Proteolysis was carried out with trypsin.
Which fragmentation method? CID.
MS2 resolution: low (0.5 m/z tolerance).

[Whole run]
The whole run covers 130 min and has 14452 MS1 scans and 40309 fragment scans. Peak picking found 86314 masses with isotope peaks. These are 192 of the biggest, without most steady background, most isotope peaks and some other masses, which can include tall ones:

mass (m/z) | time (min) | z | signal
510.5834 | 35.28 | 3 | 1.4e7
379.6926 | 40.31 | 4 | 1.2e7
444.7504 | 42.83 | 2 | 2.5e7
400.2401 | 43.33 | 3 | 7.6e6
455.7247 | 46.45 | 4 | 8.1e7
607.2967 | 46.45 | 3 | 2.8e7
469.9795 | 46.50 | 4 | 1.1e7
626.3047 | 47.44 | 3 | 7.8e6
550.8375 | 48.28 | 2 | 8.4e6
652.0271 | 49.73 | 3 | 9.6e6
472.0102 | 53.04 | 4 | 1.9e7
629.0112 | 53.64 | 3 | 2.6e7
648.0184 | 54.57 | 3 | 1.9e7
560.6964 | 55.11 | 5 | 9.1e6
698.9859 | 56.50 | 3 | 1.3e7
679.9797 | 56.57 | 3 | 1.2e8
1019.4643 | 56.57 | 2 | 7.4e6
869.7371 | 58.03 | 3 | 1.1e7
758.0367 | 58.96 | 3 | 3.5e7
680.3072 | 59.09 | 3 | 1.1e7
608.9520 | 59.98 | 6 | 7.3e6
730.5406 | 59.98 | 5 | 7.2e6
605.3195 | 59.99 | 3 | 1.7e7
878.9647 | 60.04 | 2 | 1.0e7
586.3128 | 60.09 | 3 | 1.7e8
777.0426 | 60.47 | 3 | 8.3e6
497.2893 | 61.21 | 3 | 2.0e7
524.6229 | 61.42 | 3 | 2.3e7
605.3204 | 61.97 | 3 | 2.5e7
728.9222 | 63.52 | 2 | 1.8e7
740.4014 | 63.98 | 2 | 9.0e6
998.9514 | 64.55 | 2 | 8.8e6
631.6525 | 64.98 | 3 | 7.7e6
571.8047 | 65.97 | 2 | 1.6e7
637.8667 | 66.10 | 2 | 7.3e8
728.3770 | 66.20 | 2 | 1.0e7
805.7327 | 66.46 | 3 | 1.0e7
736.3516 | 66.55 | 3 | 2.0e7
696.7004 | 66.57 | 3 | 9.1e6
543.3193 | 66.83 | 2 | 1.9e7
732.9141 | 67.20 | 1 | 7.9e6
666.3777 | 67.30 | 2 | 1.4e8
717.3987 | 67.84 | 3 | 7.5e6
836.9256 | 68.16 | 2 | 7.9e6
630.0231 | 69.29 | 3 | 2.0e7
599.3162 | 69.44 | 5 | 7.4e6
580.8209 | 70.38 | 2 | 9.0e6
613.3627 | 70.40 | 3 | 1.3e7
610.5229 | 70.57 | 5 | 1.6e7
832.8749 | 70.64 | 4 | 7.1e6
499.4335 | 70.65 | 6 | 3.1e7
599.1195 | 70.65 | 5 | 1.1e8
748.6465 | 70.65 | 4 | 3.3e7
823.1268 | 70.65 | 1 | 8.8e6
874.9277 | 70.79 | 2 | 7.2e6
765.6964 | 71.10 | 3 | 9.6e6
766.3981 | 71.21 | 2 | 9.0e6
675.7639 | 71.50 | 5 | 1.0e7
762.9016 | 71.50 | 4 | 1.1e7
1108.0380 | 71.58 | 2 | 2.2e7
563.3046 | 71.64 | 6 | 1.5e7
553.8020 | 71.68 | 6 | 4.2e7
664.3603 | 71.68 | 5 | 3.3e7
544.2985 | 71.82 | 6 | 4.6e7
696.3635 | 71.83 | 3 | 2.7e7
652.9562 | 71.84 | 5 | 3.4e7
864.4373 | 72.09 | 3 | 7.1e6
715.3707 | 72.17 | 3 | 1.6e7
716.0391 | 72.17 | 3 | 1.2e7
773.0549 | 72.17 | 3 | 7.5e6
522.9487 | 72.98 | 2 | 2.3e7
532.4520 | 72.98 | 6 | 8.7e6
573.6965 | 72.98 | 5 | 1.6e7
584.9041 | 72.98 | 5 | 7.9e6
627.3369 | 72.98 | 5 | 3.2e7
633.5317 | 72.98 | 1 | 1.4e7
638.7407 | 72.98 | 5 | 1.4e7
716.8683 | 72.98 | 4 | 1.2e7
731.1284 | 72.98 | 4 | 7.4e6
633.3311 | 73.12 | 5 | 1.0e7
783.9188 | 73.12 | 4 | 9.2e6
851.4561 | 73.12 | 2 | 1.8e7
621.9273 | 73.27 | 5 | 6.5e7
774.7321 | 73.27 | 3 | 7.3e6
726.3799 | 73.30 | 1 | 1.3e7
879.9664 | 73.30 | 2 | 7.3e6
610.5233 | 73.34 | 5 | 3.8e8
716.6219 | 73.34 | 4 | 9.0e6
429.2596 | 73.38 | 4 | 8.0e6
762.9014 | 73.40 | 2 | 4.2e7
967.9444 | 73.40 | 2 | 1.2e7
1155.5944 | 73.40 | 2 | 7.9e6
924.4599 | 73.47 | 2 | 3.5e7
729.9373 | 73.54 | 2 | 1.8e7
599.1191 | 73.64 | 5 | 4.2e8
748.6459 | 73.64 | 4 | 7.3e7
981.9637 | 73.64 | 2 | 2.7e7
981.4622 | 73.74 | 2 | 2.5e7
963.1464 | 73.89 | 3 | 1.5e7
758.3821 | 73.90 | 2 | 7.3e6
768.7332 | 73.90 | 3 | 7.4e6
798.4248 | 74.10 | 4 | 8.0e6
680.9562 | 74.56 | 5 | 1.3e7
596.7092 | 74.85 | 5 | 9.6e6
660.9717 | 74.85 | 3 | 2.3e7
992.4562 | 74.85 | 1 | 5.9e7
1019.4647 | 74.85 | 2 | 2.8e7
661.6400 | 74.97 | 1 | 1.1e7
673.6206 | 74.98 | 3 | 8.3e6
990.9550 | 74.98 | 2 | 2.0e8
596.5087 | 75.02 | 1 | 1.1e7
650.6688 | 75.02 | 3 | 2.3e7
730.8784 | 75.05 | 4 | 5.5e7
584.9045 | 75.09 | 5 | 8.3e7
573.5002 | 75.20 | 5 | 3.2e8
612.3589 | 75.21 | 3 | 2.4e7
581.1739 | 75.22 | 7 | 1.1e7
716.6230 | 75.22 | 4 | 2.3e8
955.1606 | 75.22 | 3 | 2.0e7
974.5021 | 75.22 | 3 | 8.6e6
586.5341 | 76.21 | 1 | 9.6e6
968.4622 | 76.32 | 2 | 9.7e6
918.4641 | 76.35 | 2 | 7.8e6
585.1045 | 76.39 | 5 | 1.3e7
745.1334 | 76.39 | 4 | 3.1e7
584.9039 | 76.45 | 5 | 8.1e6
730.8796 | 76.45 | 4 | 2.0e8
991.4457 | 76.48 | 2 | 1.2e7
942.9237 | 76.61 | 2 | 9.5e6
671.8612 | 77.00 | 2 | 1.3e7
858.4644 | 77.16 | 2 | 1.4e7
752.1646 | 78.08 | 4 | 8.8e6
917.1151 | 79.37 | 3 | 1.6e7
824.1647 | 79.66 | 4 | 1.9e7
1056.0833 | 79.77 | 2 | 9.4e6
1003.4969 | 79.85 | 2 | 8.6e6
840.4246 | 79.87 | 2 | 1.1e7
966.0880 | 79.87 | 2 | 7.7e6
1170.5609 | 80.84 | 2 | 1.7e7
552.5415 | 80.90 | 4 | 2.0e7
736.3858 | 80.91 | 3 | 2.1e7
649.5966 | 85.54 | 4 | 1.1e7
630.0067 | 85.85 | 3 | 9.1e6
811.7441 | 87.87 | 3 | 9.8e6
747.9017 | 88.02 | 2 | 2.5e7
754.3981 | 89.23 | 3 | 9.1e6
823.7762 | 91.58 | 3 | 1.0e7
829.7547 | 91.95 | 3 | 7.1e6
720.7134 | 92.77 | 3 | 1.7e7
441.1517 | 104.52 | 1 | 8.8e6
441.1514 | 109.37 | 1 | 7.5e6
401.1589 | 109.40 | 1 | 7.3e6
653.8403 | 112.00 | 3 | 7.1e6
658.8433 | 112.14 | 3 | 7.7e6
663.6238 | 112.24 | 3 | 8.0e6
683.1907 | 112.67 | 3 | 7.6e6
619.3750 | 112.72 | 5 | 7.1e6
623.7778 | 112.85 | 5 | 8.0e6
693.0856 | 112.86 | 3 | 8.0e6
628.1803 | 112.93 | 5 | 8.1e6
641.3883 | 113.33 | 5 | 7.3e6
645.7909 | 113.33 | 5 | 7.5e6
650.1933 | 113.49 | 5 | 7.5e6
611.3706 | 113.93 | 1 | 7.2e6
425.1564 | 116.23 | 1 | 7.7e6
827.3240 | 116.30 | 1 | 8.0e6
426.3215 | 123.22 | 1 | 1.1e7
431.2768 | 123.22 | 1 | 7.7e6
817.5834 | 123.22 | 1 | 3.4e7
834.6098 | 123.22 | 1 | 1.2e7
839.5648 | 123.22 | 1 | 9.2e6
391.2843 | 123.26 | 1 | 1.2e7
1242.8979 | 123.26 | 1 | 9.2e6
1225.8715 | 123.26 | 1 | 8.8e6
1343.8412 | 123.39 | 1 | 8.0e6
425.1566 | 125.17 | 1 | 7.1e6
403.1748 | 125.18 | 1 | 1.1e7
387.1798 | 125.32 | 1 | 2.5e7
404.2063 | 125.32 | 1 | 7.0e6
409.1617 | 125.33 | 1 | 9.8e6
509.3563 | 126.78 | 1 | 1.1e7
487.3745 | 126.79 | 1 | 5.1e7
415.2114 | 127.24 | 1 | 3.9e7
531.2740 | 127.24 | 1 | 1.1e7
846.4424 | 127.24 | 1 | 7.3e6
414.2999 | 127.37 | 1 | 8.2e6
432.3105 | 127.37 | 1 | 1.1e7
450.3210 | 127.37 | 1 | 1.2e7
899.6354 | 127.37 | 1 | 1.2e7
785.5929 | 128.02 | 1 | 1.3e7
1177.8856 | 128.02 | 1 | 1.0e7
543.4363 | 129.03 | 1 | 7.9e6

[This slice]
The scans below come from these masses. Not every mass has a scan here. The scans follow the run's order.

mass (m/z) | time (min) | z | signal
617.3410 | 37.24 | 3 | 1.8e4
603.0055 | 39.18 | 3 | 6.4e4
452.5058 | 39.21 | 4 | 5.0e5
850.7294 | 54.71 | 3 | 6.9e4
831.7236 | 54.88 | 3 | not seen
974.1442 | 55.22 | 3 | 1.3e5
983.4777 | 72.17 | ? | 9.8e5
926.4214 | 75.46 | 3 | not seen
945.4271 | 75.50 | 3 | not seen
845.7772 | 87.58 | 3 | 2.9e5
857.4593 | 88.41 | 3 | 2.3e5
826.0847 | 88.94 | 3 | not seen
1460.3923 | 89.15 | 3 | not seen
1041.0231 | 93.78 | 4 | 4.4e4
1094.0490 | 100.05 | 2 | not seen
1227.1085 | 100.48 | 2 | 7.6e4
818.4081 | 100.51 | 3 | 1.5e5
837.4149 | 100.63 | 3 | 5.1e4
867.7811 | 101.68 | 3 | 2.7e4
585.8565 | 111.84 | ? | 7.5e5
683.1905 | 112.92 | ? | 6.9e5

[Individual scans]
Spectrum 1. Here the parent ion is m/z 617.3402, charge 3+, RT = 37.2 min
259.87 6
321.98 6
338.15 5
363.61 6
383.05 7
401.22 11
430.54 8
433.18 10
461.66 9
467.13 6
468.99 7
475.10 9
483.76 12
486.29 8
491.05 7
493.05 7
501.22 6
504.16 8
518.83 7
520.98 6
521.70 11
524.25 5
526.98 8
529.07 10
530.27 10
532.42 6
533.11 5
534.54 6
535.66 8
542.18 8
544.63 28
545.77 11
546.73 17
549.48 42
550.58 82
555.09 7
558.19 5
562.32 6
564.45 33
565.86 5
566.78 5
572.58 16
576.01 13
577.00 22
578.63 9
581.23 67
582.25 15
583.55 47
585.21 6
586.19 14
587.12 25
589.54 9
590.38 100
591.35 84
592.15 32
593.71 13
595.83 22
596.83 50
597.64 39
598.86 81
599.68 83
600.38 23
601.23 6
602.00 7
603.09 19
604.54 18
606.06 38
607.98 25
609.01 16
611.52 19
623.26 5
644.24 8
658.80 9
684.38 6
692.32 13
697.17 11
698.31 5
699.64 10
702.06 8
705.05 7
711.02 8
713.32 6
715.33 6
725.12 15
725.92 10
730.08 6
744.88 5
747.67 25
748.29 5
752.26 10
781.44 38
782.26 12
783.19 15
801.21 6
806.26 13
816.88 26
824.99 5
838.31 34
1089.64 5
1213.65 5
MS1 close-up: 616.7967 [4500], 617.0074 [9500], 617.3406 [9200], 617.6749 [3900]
Sequence: AEHERELALRNELIR via the M+1 peak
Est. probability: 0.99
Annotated peaks:
y3: 401.22
y5: 644.24
y8^2: 493.05
y9^2: 549.48
y11^2: 692.32
y13^2: 824.99
y13^3: 550.58
b3: 338.15
b4: 467.13
b5: 623.26
b6: 752.26
b7^2: 433.18
b12^2: 725.12
b13^2: 781.44
b14^2: 838.31
b12^3 or y8-18^2: 483.76

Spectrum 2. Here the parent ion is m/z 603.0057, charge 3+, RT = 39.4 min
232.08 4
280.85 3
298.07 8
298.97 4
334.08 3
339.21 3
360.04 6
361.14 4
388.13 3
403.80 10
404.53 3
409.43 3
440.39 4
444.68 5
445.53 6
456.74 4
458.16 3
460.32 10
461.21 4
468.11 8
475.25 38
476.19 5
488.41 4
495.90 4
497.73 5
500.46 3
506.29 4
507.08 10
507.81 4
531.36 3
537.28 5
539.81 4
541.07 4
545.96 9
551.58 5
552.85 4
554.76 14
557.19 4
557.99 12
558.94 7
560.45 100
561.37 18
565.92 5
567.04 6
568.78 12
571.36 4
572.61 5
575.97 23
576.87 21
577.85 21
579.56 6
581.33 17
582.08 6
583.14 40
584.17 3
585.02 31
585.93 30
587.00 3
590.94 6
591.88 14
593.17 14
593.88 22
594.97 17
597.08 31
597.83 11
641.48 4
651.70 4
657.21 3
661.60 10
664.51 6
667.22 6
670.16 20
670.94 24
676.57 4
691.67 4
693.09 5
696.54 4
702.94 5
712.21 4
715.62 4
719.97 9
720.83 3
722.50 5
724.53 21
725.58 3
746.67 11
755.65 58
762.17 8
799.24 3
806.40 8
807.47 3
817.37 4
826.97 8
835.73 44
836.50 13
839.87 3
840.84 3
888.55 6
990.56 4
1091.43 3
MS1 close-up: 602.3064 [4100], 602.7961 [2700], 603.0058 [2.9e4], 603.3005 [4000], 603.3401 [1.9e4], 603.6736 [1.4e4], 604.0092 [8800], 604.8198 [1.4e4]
Sequence: HC(cam)AVPQLIATLKN(deam)GRK
Est. probability: 0.98
Annotated peaks:
y4: 475.25
y8: 888.55
y10^2: 557.99
y13^2: 719.97
y14^2: 755.65
y15^2: 835.73
b2: 298.07
b4: 468.11
b7: 806.40
b7^2: 403.80
b8^2: 460.32
b9: 990.56
b10: 1091.43
b13^2: 724.53
y12-18^2: 661.60
y14-18^2: 746.67
b11-18^2: 593.88
precursor-18^3: 597.08
y4 isotope: 476.19
b7 isotope: 807.47

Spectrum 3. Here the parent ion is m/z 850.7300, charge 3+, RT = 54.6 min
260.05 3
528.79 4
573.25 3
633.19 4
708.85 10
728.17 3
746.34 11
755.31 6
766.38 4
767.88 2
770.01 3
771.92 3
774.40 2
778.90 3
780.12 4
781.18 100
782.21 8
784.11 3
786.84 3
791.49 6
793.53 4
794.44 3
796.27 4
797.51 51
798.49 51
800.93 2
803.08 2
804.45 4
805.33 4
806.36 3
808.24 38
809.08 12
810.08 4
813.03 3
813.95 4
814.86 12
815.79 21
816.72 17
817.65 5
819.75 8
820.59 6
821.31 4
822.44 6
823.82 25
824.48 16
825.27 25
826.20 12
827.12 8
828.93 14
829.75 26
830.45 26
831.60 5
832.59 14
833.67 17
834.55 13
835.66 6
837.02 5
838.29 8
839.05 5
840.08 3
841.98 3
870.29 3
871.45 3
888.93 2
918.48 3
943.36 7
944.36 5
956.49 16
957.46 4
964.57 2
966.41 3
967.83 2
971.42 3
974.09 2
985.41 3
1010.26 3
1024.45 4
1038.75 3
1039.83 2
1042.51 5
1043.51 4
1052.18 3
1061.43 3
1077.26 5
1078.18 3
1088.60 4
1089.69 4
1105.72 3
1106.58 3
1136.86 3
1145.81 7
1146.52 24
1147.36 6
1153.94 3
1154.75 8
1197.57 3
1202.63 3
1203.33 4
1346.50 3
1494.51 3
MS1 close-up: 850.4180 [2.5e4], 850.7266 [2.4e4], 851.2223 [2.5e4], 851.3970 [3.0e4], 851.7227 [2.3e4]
Sequence: RVSETLQEVYSSDWDGH(cam)EDLK
Est. probability: 0.50
Competing matches: RVSETLQEVYSSDWDGHE(cam)DLK [0.15]
These differ only in where the modification sits.
Annotated peaks (top candidate):
y2: 260.05
y7: 870.29
y13^2: 804.45
y20^2: 1197.57
b5: 573.25
b8: 943.36
b9: 1042.51
b18^2: 1088.60
b20^2: 1202.63
b7-17: 797.51
b8 isotope: 944.36
b9 isotope: 1043.51

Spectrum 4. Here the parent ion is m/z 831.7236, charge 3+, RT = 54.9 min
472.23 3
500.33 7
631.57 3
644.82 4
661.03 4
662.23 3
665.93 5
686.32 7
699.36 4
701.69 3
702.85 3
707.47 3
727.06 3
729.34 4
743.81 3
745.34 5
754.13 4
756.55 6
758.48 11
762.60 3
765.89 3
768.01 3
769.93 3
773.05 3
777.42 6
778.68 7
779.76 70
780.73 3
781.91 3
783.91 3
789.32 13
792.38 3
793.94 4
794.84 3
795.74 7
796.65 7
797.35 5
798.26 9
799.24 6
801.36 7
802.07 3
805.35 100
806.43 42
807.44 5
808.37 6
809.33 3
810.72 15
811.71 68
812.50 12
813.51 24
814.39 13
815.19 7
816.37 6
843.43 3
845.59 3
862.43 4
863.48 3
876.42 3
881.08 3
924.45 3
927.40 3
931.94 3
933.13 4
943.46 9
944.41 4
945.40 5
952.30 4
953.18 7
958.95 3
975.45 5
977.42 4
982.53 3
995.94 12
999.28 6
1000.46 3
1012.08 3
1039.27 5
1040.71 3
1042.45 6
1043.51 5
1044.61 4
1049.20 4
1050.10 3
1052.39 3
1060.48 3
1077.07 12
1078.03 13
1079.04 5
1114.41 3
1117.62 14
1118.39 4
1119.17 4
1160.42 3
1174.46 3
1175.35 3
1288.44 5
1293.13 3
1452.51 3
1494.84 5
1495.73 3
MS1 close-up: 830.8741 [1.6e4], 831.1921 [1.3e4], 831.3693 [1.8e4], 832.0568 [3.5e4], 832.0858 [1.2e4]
Sequence: RVSETLQEVYSSDWDGHEDLK
Est. probability: 0.99
Annotated peaks:
y7: 813.51
y9: 1114.41
y11: 1288.44
y20^3: 779.76
b4: 472.23
b6: 686.32
b8: 943.46
b9: 1042.45
b17^2: 995.94
b19^2: 1117.62
b7-17: 797.35
b8 isotope: 944.41
b9 isotope: 1043.51

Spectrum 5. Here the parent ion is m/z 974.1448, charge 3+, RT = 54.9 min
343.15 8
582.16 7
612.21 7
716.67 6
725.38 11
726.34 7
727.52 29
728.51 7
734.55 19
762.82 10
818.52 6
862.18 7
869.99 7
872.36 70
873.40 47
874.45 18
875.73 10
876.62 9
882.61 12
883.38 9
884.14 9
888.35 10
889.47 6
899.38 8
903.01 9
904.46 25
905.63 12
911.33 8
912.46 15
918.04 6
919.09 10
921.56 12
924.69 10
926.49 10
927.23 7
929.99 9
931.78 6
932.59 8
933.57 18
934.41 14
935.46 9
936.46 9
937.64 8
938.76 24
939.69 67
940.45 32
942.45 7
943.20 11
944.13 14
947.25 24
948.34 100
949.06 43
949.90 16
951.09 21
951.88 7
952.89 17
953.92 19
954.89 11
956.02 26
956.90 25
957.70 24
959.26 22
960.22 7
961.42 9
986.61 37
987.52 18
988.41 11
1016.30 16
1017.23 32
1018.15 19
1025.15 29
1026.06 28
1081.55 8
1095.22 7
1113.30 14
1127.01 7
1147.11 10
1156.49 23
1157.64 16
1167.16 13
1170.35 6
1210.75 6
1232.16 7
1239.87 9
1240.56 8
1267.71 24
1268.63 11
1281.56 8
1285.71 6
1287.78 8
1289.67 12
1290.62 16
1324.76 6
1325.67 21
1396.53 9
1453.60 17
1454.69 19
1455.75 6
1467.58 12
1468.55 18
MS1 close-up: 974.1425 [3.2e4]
Sequence: AGGSNGGSGN(deam)KPQGPEAPAEGLNPYGLVAPR
Est. probability: 0.55
Competing matches: AGGSNGGSGNKPQ(deam)GPEAPAEGLNPYGLVAPR [0.20]; AGGSN(deam)GGSGNKPQGPEAPAEGLNPYGLVAPR [0.15]
These differ only in where the modification sits.
Annotated peaks (top candidate):
y3: 343.15
y6: 612.21
y8: 872.36
y9: 986.61
y11: 1156.49
y12: 1285.71
y14: 1453.60
y14^2: 727.52
y15^2: 762.82
y18^2: 904.46
y20^2: 1017.23
y23^2: 1167.16
y24^2: 1210.75
y27^2: 1324.76
b11: 888.35
b13: 1113.30
b14: 1170.35
b17: 1467.58
b17^2: 734.55
b21^2: 911.33
b23^2: 1025.15
b28^2: 1289.67
y10-18 or y21^2: 1081.55
b16 or y29^2: 1396.53
y8 isotope: 873.40
b11 isotope: 889.47
y9 isotope: 987.52
y11 isotope: 1157.64
y14 isotope: 1454.69

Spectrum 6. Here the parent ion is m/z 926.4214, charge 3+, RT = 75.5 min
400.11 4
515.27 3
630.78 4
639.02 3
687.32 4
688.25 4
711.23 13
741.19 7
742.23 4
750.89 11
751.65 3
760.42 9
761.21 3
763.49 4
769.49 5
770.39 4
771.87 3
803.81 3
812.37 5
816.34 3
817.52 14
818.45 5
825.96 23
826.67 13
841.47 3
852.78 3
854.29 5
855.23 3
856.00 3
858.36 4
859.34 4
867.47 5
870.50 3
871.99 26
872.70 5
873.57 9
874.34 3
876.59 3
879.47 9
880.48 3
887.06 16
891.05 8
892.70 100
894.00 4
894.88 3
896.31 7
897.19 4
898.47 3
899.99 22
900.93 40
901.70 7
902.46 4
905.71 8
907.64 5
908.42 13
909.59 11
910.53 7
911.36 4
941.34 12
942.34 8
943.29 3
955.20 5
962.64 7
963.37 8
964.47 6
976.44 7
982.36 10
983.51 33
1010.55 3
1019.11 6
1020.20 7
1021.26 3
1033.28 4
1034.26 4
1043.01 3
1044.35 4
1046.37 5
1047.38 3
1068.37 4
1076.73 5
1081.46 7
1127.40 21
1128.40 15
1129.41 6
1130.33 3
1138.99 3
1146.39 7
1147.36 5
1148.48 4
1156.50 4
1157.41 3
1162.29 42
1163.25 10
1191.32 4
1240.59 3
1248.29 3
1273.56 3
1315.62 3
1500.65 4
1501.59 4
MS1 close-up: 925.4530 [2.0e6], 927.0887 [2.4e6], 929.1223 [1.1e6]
Sequence: GYHANFC(cam)LGPC(cam)PYIWSLDTQYSK
Est. probability: 0.99
Annotated peaks:
y6: 741.19
y7: 854.29
y8: 941.34
y9: 1127.40
y10: 1240.59
y12: 1500.65
y12^2: 750.89
y14^2: 879.47
y15^2: 908.42
b8: 963.37
b9: 1020.20
b14^2: 825.96
b13-18^2: 760.42
y6 isotope: 742.23
y7 isotope: 855.23
y8 isotope: 942.34
b9 isotope: 1021.26
y9 isotope: 1128.40
y12 isotope: 1501.59

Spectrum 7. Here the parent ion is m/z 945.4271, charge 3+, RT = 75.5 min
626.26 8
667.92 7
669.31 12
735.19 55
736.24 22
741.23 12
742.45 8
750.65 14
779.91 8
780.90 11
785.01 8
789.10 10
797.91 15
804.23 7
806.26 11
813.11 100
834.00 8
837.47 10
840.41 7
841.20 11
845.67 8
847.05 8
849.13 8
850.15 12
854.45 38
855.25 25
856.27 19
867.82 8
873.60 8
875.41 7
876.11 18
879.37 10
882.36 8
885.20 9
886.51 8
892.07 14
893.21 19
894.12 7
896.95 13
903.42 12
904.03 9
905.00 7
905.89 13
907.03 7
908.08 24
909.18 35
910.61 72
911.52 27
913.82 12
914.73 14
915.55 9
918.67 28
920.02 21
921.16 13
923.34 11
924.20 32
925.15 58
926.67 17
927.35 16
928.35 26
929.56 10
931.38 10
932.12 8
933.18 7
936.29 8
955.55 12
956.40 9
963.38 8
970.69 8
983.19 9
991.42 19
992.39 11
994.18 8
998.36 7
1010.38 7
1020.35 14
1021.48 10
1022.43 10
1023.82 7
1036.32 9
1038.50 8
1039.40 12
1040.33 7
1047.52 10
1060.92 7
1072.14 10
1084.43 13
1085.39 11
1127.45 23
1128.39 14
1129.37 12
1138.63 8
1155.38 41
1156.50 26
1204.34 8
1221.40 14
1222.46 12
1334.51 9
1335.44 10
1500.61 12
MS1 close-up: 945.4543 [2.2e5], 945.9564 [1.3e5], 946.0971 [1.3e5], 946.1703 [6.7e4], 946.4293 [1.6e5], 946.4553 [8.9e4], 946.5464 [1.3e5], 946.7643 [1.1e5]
Sequence: (cam)-GYHANFC(cam)LGPC(cam)PYIWSLDTQYSK
Est. probability: 0.25
Competing matches: GYH(cam)ANFC(cam)LGPC(cam)PYIWSLDTQYSK [0.05]
These differ only in where the modification sits.
Annotated peaks (top candidate):
y5: 626.26
y6: 741.23
y7: 854.45
y9: 1127.45
y12: 1500.61
y15^2: 908.08
b8: 1020.35
b11: 1334.51
b11^2: 667.92
b13^2: 797.91
b17^2: 1047.52
b19^2: 1155.38
y14^2 or a7: 879.37
b8 isotope: 1021.48
y9 isotope: 1128.39

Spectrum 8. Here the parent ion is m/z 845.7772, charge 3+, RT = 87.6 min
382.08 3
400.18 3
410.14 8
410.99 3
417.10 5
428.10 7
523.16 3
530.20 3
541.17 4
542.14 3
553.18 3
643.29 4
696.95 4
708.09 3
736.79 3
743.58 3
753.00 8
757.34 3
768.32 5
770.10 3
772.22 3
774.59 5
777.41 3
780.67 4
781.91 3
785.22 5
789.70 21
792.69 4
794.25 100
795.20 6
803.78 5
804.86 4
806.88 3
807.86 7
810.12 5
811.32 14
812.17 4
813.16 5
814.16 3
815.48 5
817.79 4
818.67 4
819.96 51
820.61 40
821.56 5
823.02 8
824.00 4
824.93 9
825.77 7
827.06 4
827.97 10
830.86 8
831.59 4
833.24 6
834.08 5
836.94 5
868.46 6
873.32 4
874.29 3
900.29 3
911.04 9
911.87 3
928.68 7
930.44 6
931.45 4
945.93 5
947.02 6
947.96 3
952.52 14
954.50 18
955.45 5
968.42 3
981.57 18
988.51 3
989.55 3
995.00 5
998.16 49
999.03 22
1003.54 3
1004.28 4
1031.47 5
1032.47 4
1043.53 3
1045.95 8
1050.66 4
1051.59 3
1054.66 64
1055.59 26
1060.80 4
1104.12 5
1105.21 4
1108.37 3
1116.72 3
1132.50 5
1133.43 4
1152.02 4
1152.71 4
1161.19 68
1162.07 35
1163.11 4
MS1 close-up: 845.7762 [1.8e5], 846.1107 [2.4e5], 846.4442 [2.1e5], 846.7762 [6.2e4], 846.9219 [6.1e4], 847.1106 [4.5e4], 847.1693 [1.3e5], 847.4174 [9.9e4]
Sequence: no reliable match

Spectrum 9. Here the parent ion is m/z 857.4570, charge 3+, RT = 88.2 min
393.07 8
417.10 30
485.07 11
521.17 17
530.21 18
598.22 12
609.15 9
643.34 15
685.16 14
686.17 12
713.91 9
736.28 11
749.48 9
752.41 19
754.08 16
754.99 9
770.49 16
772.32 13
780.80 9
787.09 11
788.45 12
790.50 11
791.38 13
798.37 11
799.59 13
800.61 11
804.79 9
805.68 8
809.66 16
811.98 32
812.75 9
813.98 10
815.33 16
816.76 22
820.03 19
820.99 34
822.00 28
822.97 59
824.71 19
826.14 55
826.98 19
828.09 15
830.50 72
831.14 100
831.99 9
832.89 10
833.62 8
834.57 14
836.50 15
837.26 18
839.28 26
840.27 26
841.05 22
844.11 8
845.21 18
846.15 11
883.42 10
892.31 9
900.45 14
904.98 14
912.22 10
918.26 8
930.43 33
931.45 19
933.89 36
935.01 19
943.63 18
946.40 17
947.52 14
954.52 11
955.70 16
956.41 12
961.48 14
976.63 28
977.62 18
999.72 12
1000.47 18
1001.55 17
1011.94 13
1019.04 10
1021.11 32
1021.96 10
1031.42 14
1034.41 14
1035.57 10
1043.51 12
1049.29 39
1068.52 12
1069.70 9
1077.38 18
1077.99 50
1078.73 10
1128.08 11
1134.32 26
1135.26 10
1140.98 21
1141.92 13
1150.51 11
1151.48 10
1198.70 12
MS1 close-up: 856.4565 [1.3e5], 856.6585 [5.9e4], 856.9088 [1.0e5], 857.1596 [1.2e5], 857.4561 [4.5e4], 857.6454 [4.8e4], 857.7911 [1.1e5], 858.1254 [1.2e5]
Sequence: (cam)-TIGGVISSPELAEDLTGTEILLER
Est. probability: 0.35
Annotated peaks:
y3: 417.10
y4: 530.21
y5: 643.34
y8: 930.43
y14^2: 787.09
y17^2: 943.63
y19^2: 1043.51
b6: 598.22
b14^2: 713.91
b15^2: 770.49
b16^2: 820.99
b20^2: 1021.11
b21^2: 1077.99
b22^2: 1134.32
b23^2: 1198.70
b16-18^2: 811.98
b8 or y6: 772.32
y8 isotope: 931.45

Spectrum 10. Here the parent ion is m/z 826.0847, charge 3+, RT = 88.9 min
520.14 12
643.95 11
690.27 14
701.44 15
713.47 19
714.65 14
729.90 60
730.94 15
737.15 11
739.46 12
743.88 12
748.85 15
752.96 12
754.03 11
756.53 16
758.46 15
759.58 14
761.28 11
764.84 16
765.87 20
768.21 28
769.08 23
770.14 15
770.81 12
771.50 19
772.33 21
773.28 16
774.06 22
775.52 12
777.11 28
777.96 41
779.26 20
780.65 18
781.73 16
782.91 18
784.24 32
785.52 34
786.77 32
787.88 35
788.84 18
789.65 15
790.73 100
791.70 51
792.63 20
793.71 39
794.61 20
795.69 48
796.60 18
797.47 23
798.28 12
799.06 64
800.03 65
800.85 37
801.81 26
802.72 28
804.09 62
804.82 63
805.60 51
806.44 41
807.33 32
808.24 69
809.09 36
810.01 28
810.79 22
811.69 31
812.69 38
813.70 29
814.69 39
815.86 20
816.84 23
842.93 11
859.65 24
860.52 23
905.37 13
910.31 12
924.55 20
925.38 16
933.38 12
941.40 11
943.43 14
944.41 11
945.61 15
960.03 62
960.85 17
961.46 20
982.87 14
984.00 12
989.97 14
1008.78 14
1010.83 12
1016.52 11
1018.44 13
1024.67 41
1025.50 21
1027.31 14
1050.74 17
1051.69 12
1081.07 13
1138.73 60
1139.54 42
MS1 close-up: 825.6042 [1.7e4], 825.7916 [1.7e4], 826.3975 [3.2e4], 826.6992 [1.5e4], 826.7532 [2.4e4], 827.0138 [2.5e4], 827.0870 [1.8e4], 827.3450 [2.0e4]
Sequence: VTDLEAEFIGDYIHLTWTAPGK
Est. probability: 0.99
Annotated peaks:
y11^2: 643.95
y12^2: 701.44
y13^2: 729.90
y14^2: 786.77
y16^2: 924.55
y17^2: 960.03
y18^2: 1024.67
y19^2: 1081.07
y20^2: 1138.73
b7: 758.46
b8: 905.37
b9: 1018.44

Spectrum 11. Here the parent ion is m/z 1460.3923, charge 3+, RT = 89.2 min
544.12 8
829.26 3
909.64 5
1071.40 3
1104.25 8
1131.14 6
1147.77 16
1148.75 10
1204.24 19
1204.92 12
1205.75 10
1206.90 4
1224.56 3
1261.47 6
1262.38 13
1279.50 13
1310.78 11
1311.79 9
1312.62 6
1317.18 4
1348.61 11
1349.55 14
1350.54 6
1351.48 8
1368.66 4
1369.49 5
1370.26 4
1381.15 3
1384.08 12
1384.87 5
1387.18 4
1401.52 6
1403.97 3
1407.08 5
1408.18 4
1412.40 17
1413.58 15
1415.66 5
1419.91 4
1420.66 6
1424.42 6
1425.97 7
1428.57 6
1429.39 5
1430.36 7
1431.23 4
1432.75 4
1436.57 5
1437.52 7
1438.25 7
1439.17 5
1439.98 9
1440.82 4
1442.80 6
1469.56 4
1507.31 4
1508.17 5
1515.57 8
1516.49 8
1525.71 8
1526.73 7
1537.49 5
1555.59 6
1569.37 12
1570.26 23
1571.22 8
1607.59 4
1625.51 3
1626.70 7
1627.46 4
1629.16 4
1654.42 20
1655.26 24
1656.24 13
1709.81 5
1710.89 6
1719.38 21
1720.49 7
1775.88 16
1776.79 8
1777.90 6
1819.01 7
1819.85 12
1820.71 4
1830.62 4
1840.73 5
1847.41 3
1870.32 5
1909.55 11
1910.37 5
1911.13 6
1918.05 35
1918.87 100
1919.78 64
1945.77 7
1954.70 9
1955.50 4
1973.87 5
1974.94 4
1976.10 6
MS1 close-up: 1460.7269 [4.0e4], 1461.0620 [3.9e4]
Sequence: TQSNLPTSLEGLSNLSDVDLSC(cam)NDLTRVPEC(cam)LYTLPSLR via the M+1 peak
Est. probability: 0.65
Competing matches: TQSNLPTSLEGLSN(deam)LSDVDLSC(cam)NDLTRVPEC(cam)LYTLPSLR [0.05]
Annotated peaks (top candidate):
y11: 1348.61
y18^2: 1104.25
y19^2: 1147.77
y20^2: 1204.24
y23^2: 1368.66
y24^2: 1412.40
y26^2: 1525.71
y27^2: 1569.37
y29^2: 1654.42
y32^2: 1819.01
y34^2: 1918.05
y37^3: 1384.08
b8: 829.26
b10: 1071.40
b14: 1442.80
b28^2: 1515.57
b12-17: 1224.56

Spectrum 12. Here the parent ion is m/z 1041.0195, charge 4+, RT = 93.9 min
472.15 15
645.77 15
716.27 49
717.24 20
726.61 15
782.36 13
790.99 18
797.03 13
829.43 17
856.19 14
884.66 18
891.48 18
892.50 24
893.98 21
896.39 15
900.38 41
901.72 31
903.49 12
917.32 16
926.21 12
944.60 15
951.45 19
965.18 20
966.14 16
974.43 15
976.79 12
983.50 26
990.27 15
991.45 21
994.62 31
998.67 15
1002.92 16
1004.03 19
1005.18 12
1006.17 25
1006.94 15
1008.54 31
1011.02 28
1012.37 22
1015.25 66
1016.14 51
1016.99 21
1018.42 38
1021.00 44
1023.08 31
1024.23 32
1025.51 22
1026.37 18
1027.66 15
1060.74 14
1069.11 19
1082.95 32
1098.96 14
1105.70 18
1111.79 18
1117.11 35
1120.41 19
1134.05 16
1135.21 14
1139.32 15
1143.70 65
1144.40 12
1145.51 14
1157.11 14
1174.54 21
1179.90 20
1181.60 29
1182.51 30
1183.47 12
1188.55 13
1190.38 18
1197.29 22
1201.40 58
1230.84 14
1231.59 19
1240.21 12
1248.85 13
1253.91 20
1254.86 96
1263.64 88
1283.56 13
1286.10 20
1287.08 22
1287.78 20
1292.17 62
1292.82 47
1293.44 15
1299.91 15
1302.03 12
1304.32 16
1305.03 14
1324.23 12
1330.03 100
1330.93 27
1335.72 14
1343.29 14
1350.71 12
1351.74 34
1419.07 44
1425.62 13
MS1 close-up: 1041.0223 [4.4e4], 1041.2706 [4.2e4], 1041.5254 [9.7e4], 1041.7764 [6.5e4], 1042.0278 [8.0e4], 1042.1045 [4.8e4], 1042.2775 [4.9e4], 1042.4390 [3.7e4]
Sequence: LPKPWDPDDAETVVELAQDLEPLKGTEEESLDEALLR
Est. probability: 0.90
Annotated peaks:
y4: 472.15
y6: 716.27
y7: 829.43
y10: 1174.54
y23^2: 1299.91
b16^2: 903.49
b18^2: 1002.92
b19^2: 1060.74
b20^2: 1117.11
b21^2: 1181.60
b24^2: 1350.71
b35^3: 1292.17
b36^3: 1330.03
y6 isotope: 717.24

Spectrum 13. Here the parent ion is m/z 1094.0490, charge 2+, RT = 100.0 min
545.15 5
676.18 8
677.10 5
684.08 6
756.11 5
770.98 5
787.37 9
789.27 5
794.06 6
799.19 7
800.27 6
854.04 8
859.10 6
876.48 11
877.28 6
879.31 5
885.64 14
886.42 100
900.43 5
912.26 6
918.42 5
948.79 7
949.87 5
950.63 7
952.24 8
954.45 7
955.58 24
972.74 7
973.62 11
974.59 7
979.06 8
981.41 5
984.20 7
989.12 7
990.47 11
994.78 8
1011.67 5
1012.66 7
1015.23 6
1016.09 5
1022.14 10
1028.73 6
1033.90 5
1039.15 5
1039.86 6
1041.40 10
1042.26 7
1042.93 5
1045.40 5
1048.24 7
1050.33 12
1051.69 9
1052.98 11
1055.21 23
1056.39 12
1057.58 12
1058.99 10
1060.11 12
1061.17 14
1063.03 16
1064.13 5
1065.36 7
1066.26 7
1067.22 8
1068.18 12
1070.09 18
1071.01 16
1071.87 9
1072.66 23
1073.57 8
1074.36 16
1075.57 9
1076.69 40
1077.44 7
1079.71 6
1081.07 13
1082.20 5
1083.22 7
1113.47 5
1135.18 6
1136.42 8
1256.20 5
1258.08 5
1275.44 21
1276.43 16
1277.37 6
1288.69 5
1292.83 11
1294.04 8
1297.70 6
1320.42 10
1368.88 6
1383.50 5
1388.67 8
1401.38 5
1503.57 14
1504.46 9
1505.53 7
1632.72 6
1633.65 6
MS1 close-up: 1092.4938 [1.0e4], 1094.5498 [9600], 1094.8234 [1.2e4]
Sequence: IEAELQDIC(cam)NDVLELLD(cam)K
Est. probability: 0.25
Competing matches: IEAELQDIC(cam)NDVLE(cam)LLDK [0.10]
These differ only in where the modification sits.
Annotated peaks (top candidate):
y4: 545.15
y6: 787.37
y7: 886.42
y10: 1275.44
y11: 1388.67
y12: 1503.57
b7: 799.19
b8: 912.26
b12-17: 1383.50
y10 isotope: 1276.43
y12 isotope: 1504.46

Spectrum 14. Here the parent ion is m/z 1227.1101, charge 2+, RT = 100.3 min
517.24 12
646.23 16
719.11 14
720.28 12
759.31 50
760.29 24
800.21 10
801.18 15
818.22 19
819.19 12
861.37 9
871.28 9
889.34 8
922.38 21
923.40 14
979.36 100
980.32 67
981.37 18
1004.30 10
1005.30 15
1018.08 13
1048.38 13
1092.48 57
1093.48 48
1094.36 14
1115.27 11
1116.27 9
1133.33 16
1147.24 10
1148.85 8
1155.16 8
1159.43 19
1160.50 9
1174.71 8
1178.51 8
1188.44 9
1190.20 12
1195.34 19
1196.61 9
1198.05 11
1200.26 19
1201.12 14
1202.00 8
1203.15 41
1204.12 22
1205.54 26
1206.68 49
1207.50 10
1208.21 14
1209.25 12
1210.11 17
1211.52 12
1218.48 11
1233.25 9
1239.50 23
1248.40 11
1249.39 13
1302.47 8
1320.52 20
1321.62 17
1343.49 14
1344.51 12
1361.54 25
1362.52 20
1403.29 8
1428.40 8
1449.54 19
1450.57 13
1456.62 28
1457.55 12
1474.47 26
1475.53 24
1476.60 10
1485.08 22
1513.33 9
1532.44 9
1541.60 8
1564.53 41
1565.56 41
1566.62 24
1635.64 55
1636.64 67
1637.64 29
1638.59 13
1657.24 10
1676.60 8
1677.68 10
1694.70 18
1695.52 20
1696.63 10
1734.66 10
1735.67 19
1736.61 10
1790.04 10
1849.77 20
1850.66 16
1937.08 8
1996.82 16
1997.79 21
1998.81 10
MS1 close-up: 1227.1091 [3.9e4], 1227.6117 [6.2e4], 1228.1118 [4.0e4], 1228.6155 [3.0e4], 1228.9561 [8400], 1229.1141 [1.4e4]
Sequence: VGQTAFDVADEDILGYLEELQK
Est. probability: 0.99
Annotated peaks:
y4: 517.24
y5: 646.23
y6: 759.31
y7: 922.38
y8: 979.36
y9: 1092.48
y10: 1205.54
y11: 1320.52
y12: 1449.54
y13: 1564.53
y14: 1635.64
y15: 1734.66
y16: 1849.77
y17: 1996.82
y20^2: 1148.85
b7: 719.11
b8: 818.22
b9: 889.34
b10: 1004.30
b11: 1133.33
b12: 1248.40
b13: 1361.54
b14: 1474.47
b16: 1694.70
b8-18: 800.21
b8-17: 801.18
b9-18: 871.28
b13-18: 1343.49
b14-18: 1456.62
b16-18: 1676.60
b16-17: 1677.68
a9: 861.37
y6 isotope: 760.29
b8 isotope: 819.19
y7 isotope: 923.40
y8 isotope: 980.32
y9 isotope: 1093.48
y11 isotope: 1321.62
b13 isotope: 1362.52
y12 isotope: 1450.57
b14 isotope: 1475.53
y13 isotope: 1565.56
y14 isotope: 1636.64
b16 isotope: 1695.52
y16 isotope: 1850.66
y17 isotope: 1997.79

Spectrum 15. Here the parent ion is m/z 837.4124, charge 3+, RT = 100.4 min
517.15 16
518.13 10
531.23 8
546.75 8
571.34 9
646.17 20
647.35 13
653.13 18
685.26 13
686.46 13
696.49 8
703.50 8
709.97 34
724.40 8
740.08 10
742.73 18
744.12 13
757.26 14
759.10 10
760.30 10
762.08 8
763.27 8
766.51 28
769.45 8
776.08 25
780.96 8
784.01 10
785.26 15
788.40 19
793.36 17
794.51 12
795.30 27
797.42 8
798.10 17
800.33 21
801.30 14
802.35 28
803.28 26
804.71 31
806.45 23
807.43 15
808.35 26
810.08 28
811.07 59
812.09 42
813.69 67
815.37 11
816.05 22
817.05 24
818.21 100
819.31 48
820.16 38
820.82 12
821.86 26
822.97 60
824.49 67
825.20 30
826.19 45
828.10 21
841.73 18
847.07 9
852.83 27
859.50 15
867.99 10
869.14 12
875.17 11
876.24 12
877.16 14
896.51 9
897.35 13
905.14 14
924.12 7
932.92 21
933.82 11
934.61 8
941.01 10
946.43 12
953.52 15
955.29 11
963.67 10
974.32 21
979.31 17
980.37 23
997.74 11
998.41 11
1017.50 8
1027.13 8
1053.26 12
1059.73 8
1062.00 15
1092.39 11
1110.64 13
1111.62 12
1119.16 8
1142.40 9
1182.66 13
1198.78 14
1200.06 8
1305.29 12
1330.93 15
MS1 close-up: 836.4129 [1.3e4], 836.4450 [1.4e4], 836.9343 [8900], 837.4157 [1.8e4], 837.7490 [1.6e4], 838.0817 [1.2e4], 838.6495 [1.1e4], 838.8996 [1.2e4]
Sequence: (cam)-VGQTAFDVADEDILGYLEELQK
Est. probability: 0.20
Competing matches: VGQTAFDVAD(cam)EDILGYLEELQK [0.05]; VGQTAFD(cam)VADEDILGYLEELQK [0.05]
These differ only in where the modification sits.
Annotated peaks (top candidate):
y4: 517.15
y5: 646.17
y8: 979.31
y9^2: 546.75
y14^2: 818.21
b9: 946.43
b10^2: 531.23
b13^2: 709.97
b14^2: 766.51
b17^2: 932.92
b18^2: 997.74
b19^2: 1062.00
b21^2: 1182.66
b17-18^2: 924.12

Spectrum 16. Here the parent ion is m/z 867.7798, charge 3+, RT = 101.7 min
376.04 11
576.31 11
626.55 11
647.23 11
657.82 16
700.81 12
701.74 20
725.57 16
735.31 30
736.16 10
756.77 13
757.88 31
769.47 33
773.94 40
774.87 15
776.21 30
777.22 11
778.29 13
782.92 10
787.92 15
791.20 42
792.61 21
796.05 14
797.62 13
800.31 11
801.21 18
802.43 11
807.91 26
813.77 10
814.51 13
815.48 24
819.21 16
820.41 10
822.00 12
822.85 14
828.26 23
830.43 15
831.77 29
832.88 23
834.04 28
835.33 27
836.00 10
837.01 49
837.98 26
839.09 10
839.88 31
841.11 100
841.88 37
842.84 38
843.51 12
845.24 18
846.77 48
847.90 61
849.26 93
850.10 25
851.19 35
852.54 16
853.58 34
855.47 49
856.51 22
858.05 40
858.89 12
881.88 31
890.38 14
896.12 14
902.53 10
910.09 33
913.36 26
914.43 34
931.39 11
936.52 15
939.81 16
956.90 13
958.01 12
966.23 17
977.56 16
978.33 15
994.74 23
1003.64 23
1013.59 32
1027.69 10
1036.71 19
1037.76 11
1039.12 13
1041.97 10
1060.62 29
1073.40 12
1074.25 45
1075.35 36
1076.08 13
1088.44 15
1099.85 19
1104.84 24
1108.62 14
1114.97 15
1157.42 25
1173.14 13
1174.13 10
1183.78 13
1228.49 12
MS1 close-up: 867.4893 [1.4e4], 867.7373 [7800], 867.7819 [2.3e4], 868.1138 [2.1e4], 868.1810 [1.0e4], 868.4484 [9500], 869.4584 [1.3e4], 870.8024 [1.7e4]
Sequence: (cam)-SLEGDLEDLKDQIAQLEASLSAAK
Est. probability: 0.45
Annotated peaks:
y4: 376.04
y6: 576.31
y7: 647.23
y8: 776.21
y11: 1088.44
y16^2: 843.51
b12^2: 700.81
b18^2: 1013.59
b21^2 or b10: 1157.42
y8 isotope: 777.22

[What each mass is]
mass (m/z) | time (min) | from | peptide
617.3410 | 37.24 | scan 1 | AEHERELALRNELIR via the M+1 peak
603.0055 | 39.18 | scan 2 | HC(cam)AVPQLIATLKN(deam)GRK
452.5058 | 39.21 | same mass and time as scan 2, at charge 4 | HC(cam)AVPQLIATLKN(deam)GRK
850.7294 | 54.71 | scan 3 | RVSETLQEVYSSDWDGH(cam)EDLK (only a guess)
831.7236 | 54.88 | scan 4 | RVSETLQEVYSSDWDGHEDLK
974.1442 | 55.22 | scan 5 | AGGSNGGSGN(deam)KPQGPEAPAEGLNPYGLVAPR (site uncertain)
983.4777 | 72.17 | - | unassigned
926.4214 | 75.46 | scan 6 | GYHANFC(cam)LGPC(cam)PYIWSLDTQYSK
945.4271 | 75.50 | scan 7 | (cam)-GYHANFC(cam)LGPC(cam)PYIWSLDTQYSK (only a guess)
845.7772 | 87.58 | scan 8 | unassigned
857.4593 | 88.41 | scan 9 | (cam)-TIGGVISSPELAEDLTGTEILLER (only a guess)
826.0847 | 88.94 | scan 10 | VTDLEAEFIGDYIHLTWTAPGK
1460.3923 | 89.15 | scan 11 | TQSNLPTSLEGLSNLSDVDLSC(cam)NDLTRVPEC(cam)LYTLPSLR via the M+1 peak (uncertain)
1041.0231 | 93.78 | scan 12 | LPKPWDPDDAETVVELAQDLEPLKGTEEESLDEALLR
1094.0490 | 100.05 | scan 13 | IEAELQDIC(cam)NDVLELLD(cam)K (only a guess)
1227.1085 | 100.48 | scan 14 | VGQTAFDVADEDILGYLEELQK
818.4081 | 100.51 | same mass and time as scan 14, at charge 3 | VGQTAFDVADEDILGYLEELQK
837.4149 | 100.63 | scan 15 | (cam)-VGQTAFDVADEDILGYLEELQK (only a guess)
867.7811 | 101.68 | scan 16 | (cam)-SLEGDLEDLKDQIAQLEASLSAAK (only a guess)
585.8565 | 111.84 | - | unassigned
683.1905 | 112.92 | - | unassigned